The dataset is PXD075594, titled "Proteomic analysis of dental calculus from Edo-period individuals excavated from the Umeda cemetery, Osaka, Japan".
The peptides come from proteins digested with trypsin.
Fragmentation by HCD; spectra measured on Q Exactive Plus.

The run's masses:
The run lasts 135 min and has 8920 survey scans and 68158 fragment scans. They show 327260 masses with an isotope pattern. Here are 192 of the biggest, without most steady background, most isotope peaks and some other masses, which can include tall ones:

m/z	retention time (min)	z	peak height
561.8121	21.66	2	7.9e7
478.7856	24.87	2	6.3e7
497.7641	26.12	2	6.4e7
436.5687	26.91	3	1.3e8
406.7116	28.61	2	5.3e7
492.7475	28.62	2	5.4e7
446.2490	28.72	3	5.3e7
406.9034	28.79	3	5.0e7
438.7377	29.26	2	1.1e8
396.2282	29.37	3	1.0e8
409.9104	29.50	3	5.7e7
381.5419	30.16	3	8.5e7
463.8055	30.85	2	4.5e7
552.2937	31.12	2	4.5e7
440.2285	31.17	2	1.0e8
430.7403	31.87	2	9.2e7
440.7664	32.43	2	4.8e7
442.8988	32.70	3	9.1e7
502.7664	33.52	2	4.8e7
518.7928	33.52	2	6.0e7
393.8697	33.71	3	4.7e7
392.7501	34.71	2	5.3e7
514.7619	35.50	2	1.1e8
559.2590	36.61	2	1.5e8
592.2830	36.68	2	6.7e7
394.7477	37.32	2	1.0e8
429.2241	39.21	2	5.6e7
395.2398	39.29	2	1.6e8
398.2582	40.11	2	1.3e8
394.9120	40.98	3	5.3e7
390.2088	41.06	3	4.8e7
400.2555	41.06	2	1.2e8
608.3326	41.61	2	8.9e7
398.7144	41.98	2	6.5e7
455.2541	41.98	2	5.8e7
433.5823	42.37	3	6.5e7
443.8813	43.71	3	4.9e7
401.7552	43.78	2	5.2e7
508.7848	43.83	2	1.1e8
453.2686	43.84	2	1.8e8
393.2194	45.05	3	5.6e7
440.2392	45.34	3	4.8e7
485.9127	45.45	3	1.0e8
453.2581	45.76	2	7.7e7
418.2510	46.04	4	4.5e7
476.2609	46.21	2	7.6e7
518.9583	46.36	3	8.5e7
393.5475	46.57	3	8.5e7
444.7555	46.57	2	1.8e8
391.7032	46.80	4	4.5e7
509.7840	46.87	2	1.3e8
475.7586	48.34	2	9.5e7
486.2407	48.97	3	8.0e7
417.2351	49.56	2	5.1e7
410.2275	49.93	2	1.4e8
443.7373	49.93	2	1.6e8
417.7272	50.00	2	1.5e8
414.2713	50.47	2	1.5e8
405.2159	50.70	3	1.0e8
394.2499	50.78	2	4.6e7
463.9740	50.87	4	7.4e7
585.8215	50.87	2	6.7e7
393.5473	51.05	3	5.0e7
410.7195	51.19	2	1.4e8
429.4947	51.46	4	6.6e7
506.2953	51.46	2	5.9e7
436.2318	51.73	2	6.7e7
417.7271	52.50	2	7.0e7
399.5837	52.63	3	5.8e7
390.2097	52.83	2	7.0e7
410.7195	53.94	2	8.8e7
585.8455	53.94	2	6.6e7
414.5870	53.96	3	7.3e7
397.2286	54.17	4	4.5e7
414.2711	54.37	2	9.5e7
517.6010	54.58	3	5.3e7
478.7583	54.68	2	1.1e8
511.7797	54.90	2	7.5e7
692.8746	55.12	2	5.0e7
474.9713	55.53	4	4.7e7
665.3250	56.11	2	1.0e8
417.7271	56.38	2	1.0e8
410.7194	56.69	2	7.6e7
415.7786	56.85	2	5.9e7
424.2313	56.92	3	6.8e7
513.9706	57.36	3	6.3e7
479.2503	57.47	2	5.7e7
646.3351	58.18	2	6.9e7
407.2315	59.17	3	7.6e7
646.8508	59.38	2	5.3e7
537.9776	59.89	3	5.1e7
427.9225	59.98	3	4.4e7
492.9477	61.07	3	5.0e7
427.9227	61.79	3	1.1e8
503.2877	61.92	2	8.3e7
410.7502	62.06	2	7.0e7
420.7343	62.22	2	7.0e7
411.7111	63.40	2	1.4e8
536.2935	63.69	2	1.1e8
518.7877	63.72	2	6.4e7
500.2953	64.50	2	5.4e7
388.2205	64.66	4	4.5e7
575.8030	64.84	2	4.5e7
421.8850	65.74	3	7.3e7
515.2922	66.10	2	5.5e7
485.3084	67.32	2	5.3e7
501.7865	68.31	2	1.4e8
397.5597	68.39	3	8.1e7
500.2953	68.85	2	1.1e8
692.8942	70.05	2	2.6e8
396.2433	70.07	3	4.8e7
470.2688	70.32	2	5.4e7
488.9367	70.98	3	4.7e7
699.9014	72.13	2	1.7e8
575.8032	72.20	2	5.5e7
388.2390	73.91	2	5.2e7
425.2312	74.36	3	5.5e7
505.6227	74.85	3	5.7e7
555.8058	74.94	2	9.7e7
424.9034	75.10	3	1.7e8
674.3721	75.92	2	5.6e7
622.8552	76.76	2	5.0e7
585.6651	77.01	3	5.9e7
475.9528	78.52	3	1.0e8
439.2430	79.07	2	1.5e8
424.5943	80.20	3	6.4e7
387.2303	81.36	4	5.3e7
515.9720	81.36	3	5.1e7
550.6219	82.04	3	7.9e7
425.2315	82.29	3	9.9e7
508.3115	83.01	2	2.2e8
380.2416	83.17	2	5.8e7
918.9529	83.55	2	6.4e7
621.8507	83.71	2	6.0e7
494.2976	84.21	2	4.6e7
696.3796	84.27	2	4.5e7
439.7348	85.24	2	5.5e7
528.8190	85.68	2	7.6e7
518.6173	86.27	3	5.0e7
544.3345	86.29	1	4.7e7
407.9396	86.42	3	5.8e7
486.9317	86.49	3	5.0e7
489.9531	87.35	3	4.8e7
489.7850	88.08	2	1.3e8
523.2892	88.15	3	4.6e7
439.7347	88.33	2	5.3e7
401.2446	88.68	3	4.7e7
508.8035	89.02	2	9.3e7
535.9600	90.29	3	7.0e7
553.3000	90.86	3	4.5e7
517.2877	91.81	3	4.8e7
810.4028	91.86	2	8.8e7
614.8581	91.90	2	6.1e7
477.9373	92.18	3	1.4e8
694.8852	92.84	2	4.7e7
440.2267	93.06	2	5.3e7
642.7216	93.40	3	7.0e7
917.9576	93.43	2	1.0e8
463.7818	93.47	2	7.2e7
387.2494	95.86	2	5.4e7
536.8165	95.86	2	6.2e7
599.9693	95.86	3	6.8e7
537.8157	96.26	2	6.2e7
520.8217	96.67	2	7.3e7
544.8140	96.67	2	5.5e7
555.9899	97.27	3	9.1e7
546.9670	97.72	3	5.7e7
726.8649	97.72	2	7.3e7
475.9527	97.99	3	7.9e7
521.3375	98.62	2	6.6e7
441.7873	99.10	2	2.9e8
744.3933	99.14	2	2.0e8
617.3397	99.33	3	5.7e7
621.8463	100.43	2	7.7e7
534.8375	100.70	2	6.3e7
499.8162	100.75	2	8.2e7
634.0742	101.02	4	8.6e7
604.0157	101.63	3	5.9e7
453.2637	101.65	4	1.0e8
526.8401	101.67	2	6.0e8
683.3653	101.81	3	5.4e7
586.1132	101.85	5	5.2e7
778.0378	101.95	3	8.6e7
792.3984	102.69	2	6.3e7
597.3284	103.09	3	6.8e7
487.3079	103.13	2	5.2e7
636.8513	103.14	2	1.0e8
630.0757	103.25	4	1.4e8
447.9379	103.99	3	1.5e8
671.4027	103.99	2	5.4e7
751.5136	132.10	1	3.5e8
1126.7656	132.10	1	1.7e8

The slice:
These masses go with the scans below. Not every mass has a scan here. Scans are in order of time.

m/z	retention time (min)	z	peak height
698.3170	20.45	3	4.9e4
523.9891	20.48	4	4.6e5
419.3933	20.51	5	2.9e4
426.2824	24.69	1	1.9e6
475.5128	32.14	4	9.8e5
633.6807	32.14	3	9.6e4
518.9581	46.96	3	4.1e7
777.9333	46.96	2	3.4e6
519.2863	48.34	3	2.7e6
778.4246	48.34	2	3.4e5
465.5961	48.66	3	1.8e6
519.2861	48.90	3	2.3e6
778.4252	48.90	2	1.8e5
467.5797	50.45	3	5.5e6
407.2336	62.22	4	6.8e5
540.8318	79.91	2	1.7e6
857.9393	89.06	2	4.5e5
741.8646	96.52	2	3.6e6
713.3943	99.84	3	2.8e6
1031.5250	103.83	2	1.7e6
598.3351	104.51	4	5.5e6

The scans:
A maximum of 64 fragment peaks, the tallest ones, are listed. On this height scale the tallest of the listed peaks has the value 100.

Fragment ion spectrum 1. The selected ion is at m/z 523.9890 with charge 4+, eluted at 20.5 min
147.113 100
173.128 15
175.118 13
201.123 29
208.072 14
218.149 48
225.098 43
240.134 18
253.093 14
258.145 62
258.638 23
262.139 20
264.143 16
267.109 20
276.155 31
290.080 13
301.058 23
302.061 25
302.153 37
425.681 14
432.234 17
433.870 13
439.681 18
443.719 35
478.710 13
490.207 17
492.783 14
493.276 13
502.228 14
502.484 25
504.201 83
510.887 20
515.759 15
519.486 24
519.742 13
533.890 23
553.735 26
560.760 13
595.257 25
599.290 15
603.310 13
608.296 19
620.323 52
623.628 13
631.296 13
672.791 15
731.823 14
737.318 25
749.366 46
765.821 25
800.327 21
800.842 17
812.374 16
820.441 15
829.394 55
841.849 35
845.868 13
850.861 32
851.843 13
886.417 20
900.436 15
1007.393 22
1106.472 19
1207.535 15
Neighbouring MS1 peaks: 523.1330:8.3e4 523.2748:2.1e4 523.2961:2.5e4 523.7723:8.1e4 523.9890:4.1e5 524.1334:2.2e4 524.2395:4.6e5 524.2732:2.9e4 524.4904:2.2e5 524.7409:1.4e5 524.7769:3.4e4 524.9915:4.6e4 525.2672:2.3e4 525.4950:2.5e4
Best candidate: SHRSYSC[+57.0215]Q[+0.9840]VTHEGSTVEK (near certain)
Assignments:
147.113 100 y1
173.128 15 internal VT-CO
175.118 13 n/a
201.123 29 internal VT
208.072 14 n/a
218.149 48 n/a
225.098 43 b2
240.134 18 n/a
253.093 14 n/a
258.145 62 y2-H2O
258.638 23 n/a
262.139 20 n/a
264.143 16 n/a
267.109 20 internal HE
276.155 31 y2
290.080 13 internal C[+57.0215]Q[+0.9840]
301.058 23 n/a
302.061 25 n/a
302.153 37 y6-NH3++
425.681 14 n/a
432.234 17 n/a
433.870 13 n/a
439.681 18 b7++
443.719 35 y8++
478.710 13 n/a
490.207 17 n/a
492.783 14 n/a
493.276 13 n/a
502.228 14 y17++++
502.484 25 n/a
504.201 83 b8++
510.887 20 b13+++
515.759 15 n/a
519.486 24 precursor-H2O++++
519.742 13 precursor-NH3++++
533.890 23 n/a
553.735 26 b9++
560.760 13 n/a
595.257 25 b10-H2O++
599.290 15 y11-H2O++
603.310 13 n/a
608.296 19 y11++
620.323 52 y6
623.628 13 y16+++
631.296 13 b5
672.791 15 b11++
731.823 14 y13++
737.318 25 b12++
749.366 46 y7
765.821 25 b13++
800.327 21 b14-H2O++
800.842 17 n/a
812.374 16 n/a
820.441 15 n/a
829.394 55 n/a
841.849 35 n/a
845.868 13 n/a
850.861 32 b15-H2O++
851.843 13 n/a
886.417 20 y8
900.436 15 n/a
1007.393 22 b8
1106.472 19 b9
1207.535 15 b10

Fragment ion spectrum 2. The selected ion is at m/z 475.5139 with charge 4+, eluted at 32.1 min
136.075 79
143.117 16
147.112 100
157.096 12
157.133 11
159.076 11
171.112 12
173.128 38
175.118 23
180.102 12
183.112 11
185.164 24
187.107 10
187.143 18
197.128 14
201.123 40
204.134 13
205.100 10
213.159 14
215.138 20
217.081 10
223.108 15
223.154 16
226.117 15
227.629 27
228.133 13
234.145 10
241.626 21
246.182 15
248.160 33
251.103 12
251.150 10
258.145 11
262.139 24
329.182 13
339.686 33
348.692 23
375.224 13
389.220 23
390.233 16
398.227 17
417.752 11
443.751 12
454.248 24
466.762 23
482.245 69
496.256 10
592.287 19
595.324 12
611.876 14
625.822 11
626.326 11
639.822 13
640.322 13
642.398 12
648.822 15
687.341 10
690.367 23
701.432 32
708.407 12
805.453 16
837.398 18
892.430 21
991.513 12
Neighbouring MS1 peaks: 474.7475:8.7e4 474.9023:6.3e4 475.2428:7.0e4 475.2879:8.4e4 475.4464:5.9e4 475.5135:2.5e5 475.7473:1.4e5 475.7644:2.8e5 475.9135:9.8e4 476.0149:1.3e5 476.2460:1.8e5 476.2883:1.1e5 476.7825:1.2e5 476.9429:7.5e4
Best candidate: RTSHITVIVGDKSDAATK (near certain)
Assignments:
136.075 79 n/a
143.117 16 n/a
147.112 100 y1
157.096 12 n/a
157.133 11 n/a
159.076 11 n/a
171.112 12 n/a
173.128 38 n/a
175.118 23 n/a
180.102 12 n/a
183.112 11 n/a
185.164 24 n/a
187.107 10 y4-NH3++
187.143 18 n/a
197.128 14 n/a
201.123 40 n/a
204.134 13 n/a
205.100 10 n/a
213.159 14 n/a
215.138 20 n/a
217.081 10 n/a
223.108 15 n/a
223.154 16 n/a
226.117 15 n/a
227.629 27 n/a
228.133 13 n/a
234.145 10 n/a
241.626 21 b4++
246.182 15 n/a
248.160 33 y2
251.103 12 n/a
251.150 10 n/a
258.145 11 n/a
262.139 24 n/a
329.182 13 n/a
339.686 33 b6-H2O++
348.692 23 b6++
375.224 13 n/a
389.220 23 b7-H2O++
390.233 16 y4
398.227 17 b7++
417.752 11 n/a
443.751 12 n/a
454.248 24 a4
466.762 23 n/a
482.245 69 b4
496.256 10 y10++
592.287 19 y6
595.324 12 b5
611.876 14 n/a
625.822 11 n/a
626.326 11 n/a
639.822 13 n/a
640.322 13 n/a
642.398 12 n/a
648.822 15 n/a
687.341 10 n/a
690.367 23 n/a
701.432 32 n/a
708.407 12 n/a
805.453 16 n/a
837.398 18 n/a
892.430 21 y9
991.513 12 y10

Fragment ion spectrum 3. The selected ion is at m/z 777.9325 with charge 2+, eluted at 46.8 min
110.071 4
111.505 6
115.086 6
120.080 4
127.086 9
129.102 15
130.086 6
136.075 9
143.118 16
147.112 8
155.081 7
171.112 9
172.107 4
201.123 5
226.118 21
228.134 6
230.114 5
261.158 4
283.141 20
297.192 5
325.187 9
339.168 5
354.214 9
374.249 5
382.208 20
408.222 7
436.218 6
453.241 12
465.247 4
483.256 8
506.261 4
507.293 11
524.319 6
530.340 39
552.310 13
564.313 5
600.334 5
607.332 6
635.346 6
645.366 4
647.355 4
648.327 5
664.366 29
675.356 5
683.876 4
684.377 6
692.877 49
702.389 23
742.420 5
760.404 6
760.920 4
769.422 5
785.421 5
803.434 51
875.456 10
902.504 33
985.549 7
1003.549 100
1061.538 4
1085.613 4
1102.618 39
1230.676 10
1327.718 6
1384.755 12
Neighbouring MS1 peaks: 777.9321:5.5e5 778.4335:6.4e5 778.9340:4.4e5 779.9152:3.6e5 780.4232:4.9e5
Best candidate: AVGPQVTVTGDGVARK (near certain)
Assignments:
110.071 4 n/a
111.505 6 n/a
115.086 6 n/a
120.080 4 n/a
127.086 9 internal GP-CO
129.102 15 y1-H2O
130.086 6 y1-NH3
136.075 9 n/a
143.118 16 a2
147.112 8 y1
155.081 7 internal GP
171.112 9 b2
172.107 4 n/a
201.123 5 internal VT
226.118 21 internal PQ
228.134 6 b3
230.114 5 n/a
261.158 4 n/a
283.141 20 internal GPQ
297.192 5 a4
325.187 9 b4
339.168 5 n/a
354.214 9 n/a
374.249 5 y3
382.208 20 internal VGPQ
408.222 7 n/a
436.218 6 b5-NH3
453.241 12 b5
465.247 4 n/a
483.256 8 n/a
506.261 4 n/a
507.293 11 n/a
524.319 6 a6
530.340 39 y5
552.310 13 b6
564.313 5 n/a
600.334 5 n/a
607.332 6 y12-NH3++
635.346 6 b7-H2O
645.366 4 y6
647.355 4 n/a
648.327 5 n/a
664.366 29 y13++
675.356 5 n/a
683.876 4 y14-H2O++
684.377 6 y7-H2O
692.877 49 y14++
702.389 23 y7
742.420 5 y15++
760.404 6 n/a
760.920 4 n/a
769.422 5 precursor-NH3++
785.421 5 y8-H2O
803.434 51 y8
875.456 10 n/a
902.504 33 y9
985.549 7 y10-H2O
1003.549 100 y10
1061.538 4 n/a
1085.613 4 n/a
1102.618 39 y11
1230.676 10 y12
1327.718 6 y13
1384.755 12 y14

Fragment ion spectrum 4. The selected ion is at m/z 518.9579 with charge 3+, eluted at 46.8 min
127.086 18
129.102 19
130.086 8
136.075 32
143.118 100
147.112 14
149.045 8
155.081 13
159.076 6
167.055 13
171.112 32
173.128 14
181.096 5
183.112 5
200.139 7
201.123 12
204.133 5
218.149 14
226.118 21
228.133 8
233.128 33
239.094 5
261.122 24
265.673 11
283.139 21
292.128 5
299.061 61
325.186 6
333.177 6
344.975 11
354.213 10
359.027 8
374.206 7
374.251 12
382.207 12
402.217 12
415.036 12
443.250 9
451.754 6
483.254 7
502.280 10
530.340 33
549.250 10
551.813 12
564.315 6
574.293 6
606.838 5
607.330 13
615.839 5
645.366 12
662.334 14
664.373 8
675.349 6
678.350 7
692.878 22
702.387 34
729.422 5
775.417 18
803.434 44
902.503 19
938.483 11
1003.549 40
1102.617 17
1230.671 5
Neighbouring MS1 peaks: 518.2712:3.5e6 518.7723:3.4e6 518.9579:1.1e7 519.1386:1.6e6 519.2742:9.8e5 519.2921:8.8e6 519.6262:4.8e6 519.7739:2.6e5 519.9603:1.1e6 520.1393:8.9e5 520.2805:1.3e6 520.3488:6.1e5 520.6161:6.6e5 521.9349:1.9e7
Same neutral mass as scan 3, at another charge and at about the same time. The peaks in common include that scan's y7, y8, y9, y10, y11, y12, y13++ and y14++.
Best candidate: AVGPQVTVTGDGVARK (very likely)
Assignments:
127.086 18 internal GP-CO
129.102 19 y1-H2O
130.086 8 y1-NH3
136.075 32 n/a
143.118 100 a2
147.112 14 y1
149.045 8 n/a
155.081 13 internal GP
159.076 6 internal TG
167.055 13 n/a
171.112 32 b2
173.128 14 internal VT-CO
181.096 5 n/a
183.112 5 internal VT-H2O
200.139 7 a3
201.123 12 internal VT
204.133 5 n/a
218.149 14 n/a
226.118 21 internal PQ
228.133 8 b3
233.128 33 n/a
239.094 5 n/a
261.122 24 n/a
265.673 11 y5++
283.139 21 internal GPQ
292.128 5 n/a
299.061 61 n/a
325.186 6 b4
333.177 6 n/a
344.975 11 n/a
354.213 10 n/a
359.027 8 n/a
374.206 7 n/a
374.251 12 y3
382.207 12 internal VGPQ
402.217 12 y8++
415.036 12 n/a
443.250 9 y13+++
451.754 6 y9++
483.254 7 n/a
502.280 10 y10++
530.340 33 y5
549.250 10 n/a
551.813 12 y11++
564.315 6 n/a
574.293 6 n/a
606.838 5 y12-H2O++
607.330 13 y12-NH3++
615.839 5 y12++
645.366 12 y6
662.334 14 n/a
664.373 8 y13++
675.349 6 n/a
678.350 7 n/a
692.878 22 y14++
702.387 34 y7
729.422 5 n/a
775.417 18 n/a
803.434 44 y8
902.503 19 y9
938.483 11 n/a
1003.549 40 y10
1102.617 17 y11
1230.671 5 y12

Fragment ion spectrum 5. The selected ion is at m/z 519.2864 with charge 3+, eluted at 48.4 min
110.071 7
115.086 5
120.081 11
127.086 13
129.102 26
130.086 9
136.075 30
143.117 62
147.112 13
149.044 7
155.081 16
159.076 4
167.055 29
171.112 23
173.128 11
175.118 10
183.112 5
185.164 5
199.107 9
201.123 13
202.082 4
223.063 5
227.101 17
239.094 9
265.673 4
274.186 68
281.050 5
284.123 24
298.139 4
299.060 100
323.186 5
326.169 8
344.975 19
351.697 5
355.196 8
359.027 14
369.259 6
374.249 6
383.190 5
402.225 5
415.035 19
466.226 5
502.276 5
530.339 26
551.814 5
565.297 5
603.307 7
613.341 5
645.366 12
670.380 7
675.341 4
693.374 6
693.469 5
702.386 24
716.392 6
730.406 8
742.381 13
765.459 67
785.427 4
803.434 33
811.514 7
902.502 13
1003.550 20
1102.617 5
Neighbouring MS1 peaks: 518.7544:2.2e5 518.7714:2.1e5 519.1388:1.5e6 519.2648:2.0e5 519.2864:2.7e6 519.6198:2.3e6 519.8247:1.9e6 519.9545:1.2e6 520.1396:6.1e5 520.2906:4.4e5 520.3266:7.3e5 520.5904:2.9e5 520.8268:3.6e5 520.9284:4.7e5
Against scan 4, the neutral mass is about 0.99 Da heavier. Shared peaks include scan 4's y7, y8, y8++, y9, y10, y10++, y11 and y11++. Moved by the same mass, divided by the ion's charge: that scan's y14++ to 693.37.
Best candidate: AVGPQ[+0.9840]VTVTGDGVARK (very likely)
Assignments:
110.071 7 n/a
115.086 5 n/a
120.081 11 n/a
127.086 13 n/a
129.102 26 y1-H2O
130.086 9 y1-NH3
136.075 30 n/a
143.117 62 a2
147.112 13 y1
149.044 7 n/a
155.081 16 n/a
159.076 4 n/a
167.055 29 n/a
171.112 23 b2
173.128 11 n/a
175.118 10 n/a
183.112 5 n/a
185.164 5 n/a
199.107 9 n/a
201.123 13 n/a
202.082 4 n/a
223.063 5 n/a
227.101 17 n/a
239.094 9 n/a
265.673 4 y5++
274.186 68 n/a
281.050 5 n/a
284.123 24 internal GPQ[+0.9840]
298.139 4 n/a
299.060 100 n/a
323.186 5 y6++
326.169 8 internal PQ[+0.9840]V
344.975 19 n/a
351.697 5 y7++
355.196 8 n/a
359.027 14 n/a
369.259 6 n/a
374.249 6 y3
383.190 5 internal VGPQ[+0.9840]
402.225 5 y8++
415.035 19 n/a
466.226 5 n/a
502.276 5 y10++
530.339 26 y5
551.814 5 y11++
565.297 5 n/a
603.307 7 n/a
613.341 5 n/a
645.366 12 y6
670.380 7 n/a
675.341 4 n/a
693.374 6 y14++
693.469 5 n/a
702.386 24 y7
716.392 6 n/a
730.406 8 n/a
742.381 13 n/a
765.459 67 n/a
785.427 4 y8-H2O
803.434 33 y8
811.514 7 n/a
902.502 13 y9
1003.550 20 y10
1102.617 5 y11

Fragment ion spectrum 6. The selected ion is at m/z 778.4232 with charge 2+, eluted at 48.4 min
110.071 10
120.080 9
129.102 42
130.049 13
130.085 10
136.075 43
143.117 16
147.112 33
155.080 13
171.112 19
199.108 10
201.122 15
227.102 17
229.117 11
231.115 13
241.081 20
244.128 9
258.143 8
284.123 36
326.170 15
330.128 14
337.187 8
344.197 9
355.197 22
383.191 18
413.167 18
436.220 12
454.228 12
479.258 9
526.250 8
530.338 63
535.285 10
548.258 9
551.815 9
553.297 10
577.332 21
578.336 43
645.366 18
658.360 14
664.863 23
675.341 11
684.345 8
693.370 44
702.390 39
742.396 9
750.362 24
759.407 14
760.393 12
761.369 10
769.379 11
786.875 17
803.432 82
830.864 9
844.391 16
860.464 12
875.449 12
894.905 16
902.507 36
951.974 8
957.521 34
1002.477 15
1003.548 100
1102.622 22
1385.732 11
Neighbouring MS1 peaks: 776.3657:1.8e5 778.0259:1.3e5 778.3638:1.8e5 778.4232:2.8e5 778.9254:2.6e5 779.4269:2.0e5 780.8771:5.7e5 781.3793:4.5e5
The same neutral mass as scan 5, at another charge and at about the same time. Recurring here: that scan's y6, y7, y8, y9, y10, y11, y11++ and y14++.
Best candidate: AVGPQ[+0.9840]VTVTGDGVARK (very likely)
Assignments:
110.071 10 n/a
120.080 9 n/a
129.102 42 y1-H2O
130.049 13 n/a
130.085 10 y1-NH3
136.075 43 n/a
143.117 16 a2
147.112 33 y1
155.080 13 internal GP
171.112 19 b2
199.108 10 internal PQ[+0.9840]-CO
201.122 15 internal VT
227.102 17 internal PQ[+0.9840]
229.117 11 internal Q[+0.9840]V
231.115 13 n/a
241.081 20 n/a
244.128 9 n/a
258.143 8 internal VTG
284.123 36 internal GPQ[+0.9840]
326.170 15 internal PQ[+0.9840]V
330.128 14 n/a
337.187 8 n/a
344.197 9 n/a
355.197 22 n/a
383.191 18 internal VGPQ[+0.9840]
413.167 18 n/a
436.220 12 b5-H2O
454.228 12 b5
479.258 9 n/a
526.250 8 n/a
530.338 63 y5
535.285 10 b6-H2O
548.258 9 n/a
551.815 9 y11++
553.297 10 b6
577.332 21 n/a
578.336 43 n/a
645.366 18 y6
658.360 14 n/a
664.863 23 y13++
675.341 11 n/a
684.345 8 n/a
693.370 44 y14++
702.390 39 y7
742.396 9 n/a
750.362 24 n/a
759.407 14 n/a
760.393 12 n/a
761.369 10 n/a
769.379 11 n/a
786.875 17 n/a
803.432 82 y8
830.864 9 n/a
844.391 16 n/a
860.464 12 n/a
875.449 12 n/a
894.905 16 n/a
902.507 36 y9
951.974 8 n/a
957.521 34 n/a
1002.477 15 n/a
1003.548 100 y10
1102.622 22 y11
1385.732 11 y14

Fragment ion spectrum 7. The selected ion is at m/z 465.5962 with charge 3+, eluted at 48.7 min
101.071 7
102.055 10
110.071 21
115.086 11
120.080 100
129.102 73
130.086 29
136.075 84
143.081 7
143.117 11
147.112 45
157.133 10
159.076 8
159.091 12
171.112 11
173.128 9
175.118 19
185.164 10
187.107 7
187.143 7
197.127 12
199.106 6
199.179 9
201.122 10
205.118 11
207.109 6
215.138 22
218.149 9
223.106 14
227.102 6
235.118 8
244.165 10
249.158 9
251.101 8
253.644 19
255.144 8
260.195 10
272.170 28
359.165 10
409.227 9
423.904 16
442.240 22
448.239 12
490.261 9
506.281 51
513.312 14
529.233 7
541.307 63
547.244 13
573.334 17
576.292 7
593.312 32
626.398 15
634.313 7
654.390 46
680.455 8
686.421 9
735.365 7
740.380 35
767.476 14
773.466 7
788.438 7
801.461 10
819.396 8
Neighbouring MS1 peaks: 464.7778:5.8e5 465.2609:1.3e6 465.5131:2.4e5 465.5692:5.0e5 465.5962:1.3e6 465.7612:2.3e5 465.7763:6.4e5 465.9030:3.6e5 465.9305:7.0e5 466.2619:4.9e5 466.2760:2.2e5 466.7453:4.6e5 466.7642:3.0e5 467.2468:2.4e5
Best candidate: ARDVVIFSPHPR picked at isotope +1 (near certain)
Assignments:
101.071 7 n/a
102.055 10 n/a
110.071 21 imm. H
115.086 11 n/a
120.080 100 imm. F
129.102 73 n/a
130.086 29 n/a
136.075 84 n/a
143.081 7 n/a
143.117 11 n/a
147.112 45 n/a
157.133 10 n/a
159.076 8 n/a
159.091 12 n/a
171.112 11 n/a
173.128 9 n/a
175.118 19 y1
185.164 10 n/a
187.107 7 n/a
187.143 7 n/a
197.127 12 n/a
199.106 6 n/a
199.179 9 n/a
201.122 10 n/a
205.118 11 y3++
207.109 6 n/a
215.138 22 n/a
218.149 9 n/a
223.106 14 n/a
227.102 6 n/a
235.118 8 internal PH
244.165 10 n/a
249.158 9 n/a
251.101 8 n/a
253.644 19 y4++
255.144 8 y2-NH3
260.195 10 n/a
272.170 28 y2
359.165 10 n/a
409.227 9 y3
423.904 16 n/a
442.240 22 b4
448.239 12 n/a
490.261 9 n/a
506.281 51 y4
513.312 14 a5
529.233 7 n/a
541.307 63 b5
547.244 13 n/a
573.334 17 n/a
576.292 7 n/a
593.312 32 y5
626.398 15 a6
634.313 7 n/a
654.390 46 b6
680.455 8 n/a
686.421 9 n/a
735.365 7 n/a
740.380 35 y6
767.476 14 n/a
773.466 7 a7
788.438 7 n/a
801.461 10 b7
819.396 8 n/a

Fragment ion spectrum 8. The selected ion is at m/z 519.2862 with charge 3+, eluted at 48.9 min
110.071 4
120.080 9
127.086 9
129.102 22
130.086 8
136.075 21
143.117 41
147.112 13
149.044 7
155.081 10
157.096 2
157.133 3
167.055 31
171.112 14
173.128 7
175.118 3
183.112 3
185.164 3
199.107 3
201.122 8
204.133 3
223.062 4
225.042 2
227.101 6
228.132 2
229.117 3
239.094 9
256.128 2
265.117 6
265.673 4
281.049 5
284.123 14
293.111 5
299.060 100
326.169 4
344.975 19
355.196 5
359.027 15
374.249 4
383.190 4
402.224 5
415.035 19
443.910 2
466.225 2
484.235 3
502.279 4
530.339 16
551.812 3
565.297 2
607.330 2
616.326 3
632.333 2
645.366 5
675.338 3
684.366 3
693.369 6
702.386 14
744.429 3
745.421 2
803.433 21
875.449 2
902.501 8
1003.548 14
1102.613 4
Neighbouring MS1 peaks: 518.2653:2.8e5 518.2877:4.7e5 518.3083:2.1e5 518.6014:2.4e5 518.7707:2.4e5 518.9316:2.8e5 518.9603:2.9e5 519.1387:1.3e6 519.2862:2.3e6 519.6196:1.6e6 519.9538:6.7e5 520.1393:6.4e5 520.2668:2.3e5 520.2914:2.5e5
The same precursor as scan 5. Shared peaks include scan 5's y8, y8++, y9, y10, y10++, y11, y11++ and y14++.
Best candidate: AVGPQ[+0.9840]VTVTGDGVARK (very likely)
Assignments:
110.071 4 n/a
120.080 9 n/a
127.086 9 n/a
129.102 22 y1-H2O
130.086 8 y1-NH3
136.075 21 n/a
143.117 41 a2
147.112 13 y1
149.044 7 n/a
155.081 10 n/a
157.096 2 n/a
157.133 3 n/a
167.055 31 n/a
171.112 14 b2
173.128 7 n/a
175.118 3 n/a
183.112 3 n/a
185.164 3 n/a
199.107 3 n/a
201.122 8 n/a
204.133 3 n/a
223.062 4 n/a
225.042 2 n/a
227.101 6 n/a
228.132 2 b3
229.117 3 n/a
239.094 9 n/a
256.128 2 n/a
265.117 6 n/a
265.673 4 y5++
281.049 5 n/a
284.123 14 internal GPQ[+0.9840]
293.111 5 n/a
299.060 100 n/a
326.169 4 internal PQ[+0.9840]V
344.975 19 n/a
355.196 5 n/a
359.027 15 n/a
374.249 4 y3
383.190 4 internal VGPQ[+0.9840]
402.224 5 y8++
415.035 19 n/a
443.910 2 n/a
466.225 2 n/a
484.235 3 n/a
502.279 4 y10++
530.339 16 y5
551.812 3 y11++
565.297 2 n/a
607.330 2 y12-H2O++
616.326 3 y12++
632.333 2 n/a
645.366 5 y6
675.338 3 n/a
684.366 3 n/a
693.369 6 y14++
702.386 14 y7
744.429 3 n/a
745.421 2 n/a
803.433 21 y8
875.449 2 n/a
902.501 8 y9
1003.548 14 y10
1102.613 4 y11

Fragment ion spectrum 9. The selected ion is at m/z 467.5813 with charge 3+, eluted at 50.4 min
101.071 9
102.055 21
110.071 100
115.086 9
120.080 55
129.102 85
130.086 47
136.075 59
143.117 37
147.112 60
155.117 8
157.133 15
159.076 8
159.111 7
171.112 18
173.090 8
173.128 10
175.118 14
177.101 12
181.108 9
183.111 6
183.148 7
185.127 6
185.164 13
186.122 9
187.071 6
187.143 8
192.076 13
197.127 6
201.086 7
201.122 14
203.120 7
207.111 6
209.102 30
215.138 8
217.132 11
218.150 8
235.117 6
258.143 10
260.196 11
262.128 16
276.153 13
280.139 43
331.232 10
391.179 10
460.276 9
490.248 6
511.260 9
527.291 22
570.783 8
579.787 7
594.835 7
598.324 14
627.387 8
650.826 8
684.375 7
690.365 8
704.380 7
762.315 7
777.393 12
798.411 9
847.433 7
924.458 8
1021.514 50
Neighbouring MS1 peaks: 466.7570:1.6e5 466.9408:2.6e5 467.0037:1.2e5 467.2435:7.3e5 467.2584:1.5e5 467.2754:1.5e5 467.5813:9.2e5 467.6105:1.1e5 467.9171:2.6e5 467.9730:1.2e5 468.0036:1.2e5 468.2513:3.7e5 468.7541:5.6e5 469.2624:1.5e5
Best candidate: VAAHPFSTEEALK picked at isotope +1 (near certain)
Assignments:
101.071 9 n/a
102.055 21 imm. E
110.071 100 imm. H
115.086 9 n/a
120.080 55 imm. F
129.102 85 y1-H2O
130.086 47 y1-NH3
136.075 59 n/a
143.117 37 a2
147.112 60 y1
155.117 8 n/a
157.133 15 internal AL-CO
159.076 8 n/a
159.111 7 n/a
171.112 18 b2
173.090 8 internal EA-CO
173.128 10 n/a
175.118 14 n/a
177.101 12 n/a
181.108 9 internal AH-CO
183.111 6 n/a
183.148 7 n/a
185.127 6 internal AL
185.164 13 n/a
186.122 9 n/a
187.071 6 n/a
187.143 8 n/a
192.076 13 n/a
197.127 6 n/a
201.086 7 internal EA
201.122 14 n/a
203.120 7 n/a
207.111 6 n/a
209.102 30 internal AH
215.138 8 n/a
217.132 11 n/a
218.150 8 n/a
235.117 6 internal HP
258.143 10 n/a
260.196 11 y2
262.128 16 n/a
276.153 13 n/a
280.139 43 internal AAH
331.232 10 y3
391.179 10 n/a
460.276 9 y4
490.248 6 n/a
511.260 9 y9++
527.291 22 n/a
570.783 8 y10-H2O++
579.787 7 y10++
594.835 7 n/a
598.324 14 n/a
627.387 8 n/a
650.826 8 y12++
684.375 7 n/a
690.365 8 y6
704.380 7 n/a
762.315 7 n/a
777.393 12 y7
798.411 9 n/a
847.433 7 n/a
924.458 8 y8
1021.514 50 y9

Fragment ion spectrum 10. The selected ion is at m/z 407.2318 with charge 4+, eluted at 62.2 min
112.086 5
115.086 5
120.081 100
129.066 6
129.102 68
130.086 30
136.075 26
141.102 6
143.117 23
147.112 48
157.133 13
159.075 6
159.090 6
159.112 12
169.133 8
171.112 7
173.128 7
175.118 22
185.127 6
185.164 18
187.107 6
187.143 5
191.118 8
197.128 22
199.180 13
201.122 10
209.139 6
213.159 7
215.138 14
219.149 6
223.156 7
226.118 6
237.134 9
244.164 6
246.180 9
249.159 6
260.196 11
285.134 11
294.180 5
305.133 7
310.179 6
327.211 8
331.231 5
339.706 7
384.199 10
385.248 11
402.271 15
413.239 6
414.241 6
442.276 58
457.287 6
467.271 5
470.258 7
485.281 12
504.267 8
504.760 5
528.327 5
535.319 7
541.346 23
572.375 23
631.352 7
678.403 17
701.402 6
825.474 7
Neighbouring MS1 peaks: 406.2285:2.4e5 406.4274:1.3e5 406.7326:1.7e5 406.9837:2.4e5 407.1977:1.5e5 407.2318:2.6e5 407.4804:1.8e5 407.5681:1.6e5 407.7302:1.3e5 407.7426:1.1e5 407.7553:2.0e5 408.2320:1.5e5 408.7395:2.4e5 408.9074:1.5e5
Best candidate: AVRASAGSVFHVPVAR picked at isotope +2 (near certain)
Assignments:
112.086 5 imm. R-NH3
115.086 5 n/a
120.081 100 imm. F
129.066 6 n/a
129.102 68 n/a
130.086 30 n/a
136.075 26 n/a
141.102 6 n/a
143.117 23 a2
147.112 48 n/a
157.133 13 n/a
159.075 6 n/a
159.090 6 n/a
159.112 12 n/a
169.133 8 n/a
171.112 7 b2
173.128 7 n/a
175.118 22 y1
185.127 6 n/a
185.164 18 n/a
187.107 6 n/a
187.143 5 n/a
191.118 8 b4-NH3++
197.128 22 n/a
199.180 13 n/a
201.122 10 n/a
209.139 6 n/a
213.159 7 n/a
215.138 14 n/a
219.149 6 n/a
223.156 7 n/a
226.118 6 n/a
237.134 9 n/a
244.164 6 n/a
246.180 9 n/a
249.159 6 n/a
260.196 11 n/a
285.134 11 n/a
294.180 5 n/a
305.133 7 n/a
310.179 6 n/a
327.211 8 b3
331.231 5 n/a
339.706 7 y6++
384.199 10 internal VFH
385.248 11 n/a
402.271 15 n/a
413.239 6 y7++
414.241 6 internal VRAS
442.276 58 y4
457.287 6 a5
467.271 5 b5-H2O
470.258 7 n/a
485.281 12 b5
504.267 8 n/a
504.760 5 n/a
528.327 5 n/a
535.319 7 n/a
541.346 23 y5
572.375 23 n/a
631.352 7 n/a
678.403 17 y6
701.402 6 n/a
825.474 7 y7

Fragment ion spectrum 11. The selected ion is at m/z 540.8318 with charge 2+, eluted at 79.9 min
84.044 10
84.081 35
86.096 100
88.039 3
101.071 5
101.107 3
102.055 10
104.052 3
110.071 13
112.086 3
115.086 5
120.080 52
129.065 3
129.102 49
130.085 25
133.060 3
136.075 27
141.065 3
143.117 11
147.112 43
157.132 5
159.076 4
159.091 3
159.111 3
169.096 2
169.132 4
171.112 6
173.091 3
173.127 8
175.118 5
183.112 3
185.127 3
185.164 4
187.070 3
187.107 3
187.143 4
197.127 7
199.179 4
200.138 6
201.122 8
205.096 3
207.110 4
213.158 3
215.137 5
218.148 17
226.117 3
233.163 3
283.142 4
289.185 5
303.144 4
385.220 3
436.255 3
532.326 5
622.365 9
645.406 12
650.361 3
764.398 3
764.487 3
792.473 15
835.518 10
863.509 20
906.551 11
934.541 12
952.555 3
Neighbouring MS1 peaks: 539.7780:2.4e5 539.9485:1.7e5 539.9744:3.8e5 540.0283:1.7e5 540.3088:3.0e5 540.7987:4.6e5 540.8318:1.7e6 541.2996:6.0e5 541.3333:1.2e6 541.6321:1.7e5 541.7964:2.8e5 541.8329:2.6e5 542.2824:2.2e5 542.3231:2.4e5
Best candidate: YRLVIFAAK (near certain)
Assignments:
84.044 10 n/a
84.081 35 imm. K-NH3
86.096 100 imm. L/I
88.039 3 n/a
101.071 5 n/a
101.107 3 imm. K
102.055 10 n/a
104.052 3 n/a
110.071 13 n/a
112.086 3 imm. R-NH3
115.086 5 n/a
120.080 52 imm. F
129.065 3 n/a
129.102 49 y1-H2O
130.085 25 y1-NH3
133.060 3 n/a
136.075 27 imm. Y
141.065 3 n/a
143.117 11 n/a
147.112 43 y1
157.132 5 n/a
159.076 4 n/a
159.091 3 n/a
159.111 3 n/a
169.096 2 n/a
169.132 4 n/a
171.112 6 n/a
173.091 3 n/a
173.127 8 n/a
175.118 5 n/a
183.112 3 n/a
185.127 3 n/a
185.164 4 internal LV-CO
187.070 3 n/a
187.107 3 n/a
187.143 4 n/a
197.127 7 n/a
199.179 4 n/a
200.138 6 y2-H2O
201.122 8 y2-NH3
205.096 3 n/a
207.110 4 n/a
213.158 3 internal LV
215.137 5 n/a
218.148 17 y2
226.117 3 n/a
233.163 3 n/a
283.142 4 n/a
289.185 5 y3
303.144 4 b2-NH3
385.220 3 n/a
436.255 3 y4
532.326 5 b4
622.365 9 n/a
645.406 12 b5
650.361 3 n/a
764.398 3 n/a
764.487 3 n/a
792.473 15 b6
835.518 10 a7
863.509 20 b7
906.551 11 a8
934.541 12 b8
952.555 3 n/a

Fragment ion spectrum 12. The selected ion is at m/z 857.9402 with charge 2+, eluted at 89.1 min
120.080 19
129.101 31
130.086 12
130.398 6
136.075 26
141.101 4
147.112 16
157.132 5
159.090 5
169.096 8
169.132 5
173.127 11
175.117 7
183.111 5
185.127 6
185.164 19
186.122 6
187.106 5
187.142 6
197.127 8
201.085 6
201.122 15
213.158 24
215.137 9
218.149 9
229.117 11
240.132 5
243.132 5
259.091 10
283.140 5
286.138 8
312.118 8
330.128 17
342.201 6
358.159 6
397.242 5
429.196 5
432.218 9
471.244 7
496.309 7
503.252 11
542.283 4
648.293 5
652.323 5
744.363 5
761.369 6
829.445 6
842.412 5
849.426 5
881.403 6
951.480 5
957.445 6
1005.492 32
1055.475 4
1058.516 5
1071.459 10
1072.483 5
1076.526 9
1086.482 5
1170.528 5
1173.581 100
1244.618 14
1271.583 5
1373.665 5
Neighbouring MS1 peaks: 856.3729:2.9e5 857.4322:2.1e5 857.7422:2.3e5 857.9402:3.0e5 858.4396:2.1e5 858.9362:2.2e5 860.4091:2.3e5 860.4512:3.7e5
Best candidate: no peptide assigned

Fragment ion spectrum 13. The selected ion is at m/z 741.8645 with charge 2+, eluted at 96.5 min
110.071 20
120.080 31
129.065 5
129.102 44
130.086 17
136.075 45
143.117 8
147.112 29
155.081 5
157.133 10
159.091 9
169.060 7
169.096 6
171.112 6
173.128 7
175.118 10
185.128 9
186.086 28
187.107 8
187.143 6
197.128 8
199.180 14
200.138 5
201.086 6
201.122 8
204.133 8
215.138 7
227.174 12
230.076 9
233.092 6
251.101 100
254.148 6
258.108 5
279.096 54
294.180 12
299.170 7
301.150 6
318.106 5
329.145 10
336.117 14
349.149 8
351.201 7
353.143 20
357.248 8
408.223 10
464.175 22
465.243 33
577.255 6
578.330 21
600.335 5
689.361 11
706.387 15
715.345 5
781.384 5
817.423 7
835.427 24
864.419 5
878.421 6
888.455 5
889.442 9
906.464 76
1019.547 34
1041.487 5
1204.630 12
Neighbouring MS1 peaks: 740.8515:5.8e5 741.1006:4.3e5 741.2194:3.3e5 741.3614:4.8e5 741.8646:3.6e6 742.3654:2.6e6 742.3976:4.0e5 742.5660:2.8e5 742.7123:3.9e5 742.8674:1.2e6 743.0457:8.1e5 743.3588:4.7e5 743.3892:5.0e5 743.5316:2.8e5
Best candidate: DYGQIAEQLGNFK (near certain)
Assignments:
110.071 20 n/a
120.080 31 imm. F
129.065 5 n/a
129.102 44 y1-H2O
130.086 17 y1-NH3
136.075 45 imm. Y
143.117 8 internal LG-CO
147.112 29 y1
155.081 5 n/a
157.133 10 internal IA-CO
159.091 9 n/a
169.060 7 n/a
169.096 6 n/a
171.112 6 internal LG
173.128 7 n/a
175.118 10 n/a
185.128 9 internal IA
186.086 28 internal GQ
187.107 8 n/a
187.143 6 n/a
197.128 8 n/a
199.180 14 n/a
200.138 5 n/a
201.086 6 internal AE
201.122 8 n/a
204.133 8 n/a
215.138 7 n/a
227.174 12 n/a
230.076 9 n/a
233.092 6 n/a
251.101 100 a2
254.148 6 n/a
258.108 5 internal EQ
279.096 54 b2
294.180 12 y2
299.170 7 internal GQI
301.150 6 n/a
318.106 5 b3-H2O
329.145 10 internal AEQ
336.117 14 b3
349.149 8 internal YGQ
351.201 7 n/a
353.143 20 n/a
357.248 8 n/a
408.223 10 y3
464.175 22 b4
465.243 33 y4
577.255 6 b5
578.330 21 y5
600.335 5 n/a
689.361 11 y6-NH3
706.387 15 y6
715.345 5 n/a
781.384 5 n/a
817.423 7 y7-H2O
835.427 24 y7
864.419 5 n/a
878.421 6 n/a
888.455 5 y8-H2O
889.442 9 y8-NH3
906.464 76 y8
1019.547 34 y9
1041.487 5 n/a
1204.630 12 y11

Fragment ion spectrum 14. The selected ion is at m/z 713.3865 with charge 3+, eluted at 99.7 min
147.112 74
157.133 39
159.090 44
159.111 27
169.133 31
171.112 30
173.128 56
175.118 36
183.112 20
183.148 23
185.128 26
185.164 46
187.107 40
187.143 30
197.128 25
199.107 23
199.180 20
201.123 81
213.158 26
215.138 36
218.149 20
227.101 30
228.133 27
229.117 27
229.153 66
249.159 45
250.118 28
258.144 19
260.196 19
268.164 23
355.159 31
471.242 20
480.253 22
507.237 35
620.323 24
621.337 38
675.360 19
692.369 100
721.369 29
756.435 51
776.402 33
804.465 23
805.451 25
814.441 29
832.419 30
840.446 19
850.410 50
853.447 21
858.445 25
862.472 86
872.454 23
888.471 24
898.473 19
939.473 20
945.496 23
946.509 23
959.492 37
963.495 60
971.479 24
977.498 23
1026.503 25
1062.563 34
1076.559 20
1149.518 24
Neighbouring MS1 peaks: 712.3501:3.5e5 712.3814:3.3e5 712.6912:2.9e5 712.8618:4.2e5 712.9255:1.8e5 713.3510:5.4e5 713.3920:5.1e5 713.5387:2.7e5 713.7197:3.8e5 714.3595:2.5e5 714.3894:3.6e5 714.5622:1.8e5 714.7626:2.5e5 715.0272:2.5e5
Best candidate: AHVVDVAPTSVVIETIGSESK (very likely)
Assignments:
147.112 74 y1
157.133 39 n/a
159.090 44 n/a
159.111 27 n/a
169.133 31 n/a
171.112 30 n/a
173.128 56 n/a
175.118 36 n/a
183.112 20 n/a
183.148 23 n/a
185.128 26 n/a
185.164 46 n/a
187.107 40 n/a
187.143 30 n/a
197.128 25 n/a
199.107 23 n/a
199.180 20 n/a
201.123 81 n/a
213.158 26 n/a
215.138 36 n/a
218.149 20 n/a
227.101 30 n/a
228.133 27 n/a
229.117 27 n/a
229.153 66 n/a
249.159 45 n/a
250.118 28 n/a
258.144 19 internal IGS
260.196 19 n/a
268.164 23 internal VAP
355.159 31 n/a
471.242 20 n/a
480.253 22 b10-H2O++
507.237 35 y5
620.323 24 y6
621.337 38 b6
675.360 19 y13++
692.369 100 b7
721.369 29 y7
756.435 51 n/a
776.402 33 n/a
804.465 23 n/a
805.451 25 n/a
814.441 29 n/a
832.419 30 n/a
840.446 19 n/a
850.410 50 y8
853.447 21 n/a
858.445 25 n/a
862.472 86 n/a
872.454 23 b9-H2O
888.471 24 b18++
898.473 19 n/a
939.473 20 n/a
945.496 23 n/a
946.509 23 n/a
959.492 37 b10-H2O
963.495 60 y9
971.479 24 n/a
977.498 23 b10
1026.503 25 n/a
1062.563 34 y10
1076.559 20 b11
1149.518 24 n/a

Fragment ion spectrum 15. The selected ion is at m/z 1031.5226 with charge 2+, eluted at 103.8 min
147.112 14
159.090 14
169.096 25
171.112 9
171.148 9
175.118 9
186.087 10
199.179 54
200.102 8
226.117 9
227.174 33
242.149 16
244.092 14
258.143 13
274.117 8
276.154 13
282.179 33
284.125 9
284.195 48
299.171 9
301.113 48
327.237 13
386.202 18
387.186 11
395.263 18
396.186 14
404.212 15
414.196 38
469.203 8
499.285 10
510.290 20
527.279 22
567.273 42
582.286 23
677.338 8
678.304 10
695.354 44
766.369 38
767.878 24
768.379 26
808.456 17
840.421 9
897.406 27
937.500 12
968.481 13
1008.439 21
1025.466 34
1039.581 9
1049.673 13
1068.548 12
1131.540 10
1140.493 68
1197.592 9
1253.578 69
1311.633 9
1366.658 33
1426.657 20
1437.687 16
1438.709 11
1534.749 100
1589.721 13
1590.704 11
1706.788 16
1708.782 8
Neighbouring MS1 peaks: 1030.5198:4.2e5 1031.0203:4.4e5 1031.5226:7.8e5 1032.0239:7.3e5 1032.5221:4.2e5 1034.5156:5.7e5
Best candidate: ILGAGDPALLDQMAQYQEK picked at isotope +1 (near certain)
Assignments:
147.112 14 y1
159.090 14 n/a
169.096 25 internal PA
171.112 9 internal LG
171.148 9 n/a
175.118 9 n/a
186.087 10 internal GAG
199.179 54 a2
200.102 8 internal AQ
226.117 9 n/a
227.174 33 b2
242.149 16 internal LGA
244.092 14 internal DQ
258.143 13 y2-H2O
274.117 8 n/a
276.154 13 y2
282.179 33 internal PAL
284.125 9 internal DPA
284.195 48 b3
299.171 9 internal LGAG
301.113 48 internal GAGD
327.237 13 n/a
386.202 18 y3-H2O
387.186 11 y3-NH3
395.263 18 internal PALL
396.186 14 n/a
404.212 15 y3
414.196 38 n/a
469.203 8 n/a
499.285 10 a6
510.290 20 internal PALLD
527.279 22 b6
567.273 42 y4
582.286 23 n/a
677.338 8 n/a
678.304 10 y5-NH3
695.354 44 n/a
766.369 38 y6
767.878 24 y13++
768.379 26 y13++ iso1
808.456 17 b9
840.421 9 n/a
897.406 27 y7
937.500 12 n/a
968.481 13 n/a
1008.439 21 y8-NH3
1025.466 34 y8
1039.581 9 n/a
1049.673 13 n/a
1068.548 12 n/a
1131.540 10 n/a
1140.493 68 y9
1197.592 9 n/a
1253.578 69 y10
1311.633 9 n/a
1366.658 33 y11
1426.657 20 n/a
1437.687 16 y12
1438.709 11 n/a
1534.749 100 y13
1589.721 13 n/a
1590.704 11 n/a
1706.788 16 y15
1708.782 8 n/a

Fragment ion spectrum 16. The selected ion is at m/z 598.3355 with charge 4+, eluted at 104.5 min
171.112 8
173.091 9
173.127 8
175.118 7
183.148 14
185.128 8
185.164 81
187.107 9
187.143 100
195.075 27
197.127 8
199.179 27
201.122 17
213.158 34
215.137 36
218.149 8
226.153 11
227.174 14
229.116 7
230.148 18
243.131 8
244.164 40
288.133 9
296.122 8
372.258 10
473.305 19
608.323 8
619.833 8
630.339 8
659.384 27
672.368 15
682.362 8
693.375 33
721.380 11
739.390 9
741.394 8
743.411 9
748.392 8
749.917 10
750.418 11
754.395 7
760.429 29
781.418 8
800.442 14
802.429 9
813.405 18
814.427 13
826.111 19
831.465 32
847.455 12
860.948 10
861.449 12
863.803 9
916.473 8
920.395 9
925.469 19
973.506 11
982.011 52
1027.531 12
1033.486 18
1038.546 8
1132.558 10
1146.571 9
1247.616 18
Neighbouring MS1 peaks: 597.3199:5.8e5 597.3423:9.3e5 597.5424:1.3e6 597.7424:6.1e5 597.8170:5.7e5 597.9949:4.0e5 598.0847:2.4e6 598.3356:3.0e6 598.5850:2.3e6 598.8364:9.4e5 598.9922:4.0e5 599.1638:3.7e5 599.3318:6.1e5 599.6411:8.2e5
Best candidate: VLTILEERLGDYGVATWTKPK picked at isotope +1 (near certain)
Assignments:
171.112 8 n/a
173.091 9 n/a
173.127 8 n/a
175.118 7 n/a
183.148 14 n/a
185.128 8 n/a
185.164 81 a2
187.107 9 n/a
187.143 100 n/a
195.075 27 n/a
197.127 8 n/a
199.179 27 n/a
201.122 17 n/a
213.158 34 b2
215.137 36 n/a
218.149 8 n/a
226.153 11 y2-H2O
227.174 14 n/a
229.116 7 n/a
230.148 18 n/a
243.131 8 n/a
244.164 40 y2
288.133 9 n/a
296.122 8 n/a
372.258 10 y3
473.305 19 y4
608.323 8 n/a
619.833 8 n/a
630.339 8 n/a
659.384 27 y5
672.368 15 n/a
682.362 8 n/a
693.375 33 n/a
721.380 11 b13-H2O++
739.390 9 n/a
741.394 8 n/a
743.411 9 n/a
748.392 8 n/a
749.917 10 n/a
750.418 11 n/a
754.395 7 n/a
760.429 29 y6
781.418 8 n/a
800.442 14 n/a
802.429 9 n/a
813.405 18 n/a
814.427 13 n/a
826.111 19 n/a
831.465 32 y7
847.455 12 n/a
860.948 10 y15++
861.449 12 y15++ iso1
863.803 9 n/a
916.473 8 n/a
920.395 9 n/a
925.469 19 y16++
973.506 11 y17-NH3++
982.011 52 y17++
1027.531 12 n/a
1033.486 18 n/a
1038.546 8 y18++
1132.558 10 n/a
1146.571 9 n/a
1247.616 18 n/a

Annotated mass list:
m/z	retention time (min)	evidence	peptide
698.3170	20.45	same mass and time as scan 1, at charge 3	SHRSYSC[+57.0215]Q[+0.9840]VTHEGSTVEK
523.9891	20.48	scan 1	SHRSYSC[+57.0215]Q[+0.9840]VTHEGSTVEK
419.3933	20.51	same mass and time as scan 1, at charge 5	SHRSYSC[+57.0215]Q[+0.9840]VTHEGSTVEK
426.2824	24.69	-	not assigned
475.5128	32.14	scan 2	RTSHITVIVGDKSDAATK
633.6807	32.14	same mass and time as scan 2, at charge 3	RTSHITVIVGDKSDAATK
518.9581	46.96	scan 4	AVGPQVTVTGDGVARK
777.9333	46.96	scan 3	AVGPQVTVTGDGVARK
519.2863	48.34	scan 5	AVGPQ[+0.9840]VTVTGDGVARK
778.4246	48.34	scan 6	AVGPQ[+0.9840]VTVTGDGVARK
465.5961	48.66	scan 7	ARDVVIFSPHPR picked at isotope +1
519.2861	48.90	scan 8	AVGPQ[+0.9840]VTVTGDGVARK
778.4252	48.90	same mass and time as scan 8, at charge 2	AVGPQ[+0.9840]VTVTGDGVARK
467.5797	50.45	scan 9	VAAHPFSTEEALK picked at isotope +1
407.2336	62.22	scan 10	AVRASAGSVFHVPVAR picked at isotope +2
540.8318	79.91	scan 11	YRLVIFAAK
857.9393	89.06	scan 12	not assigned
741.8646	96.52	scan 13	DYGQIAEQLGNFK
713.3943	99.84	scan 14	AHVVDVAPTSVVIETIGSESK
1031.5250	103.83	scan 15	ILGAGDPALLDQMAQYQEK picked at isotope +1
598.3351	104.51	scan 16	VLTILEERLGDYGVATWTKPK picked at isotope +1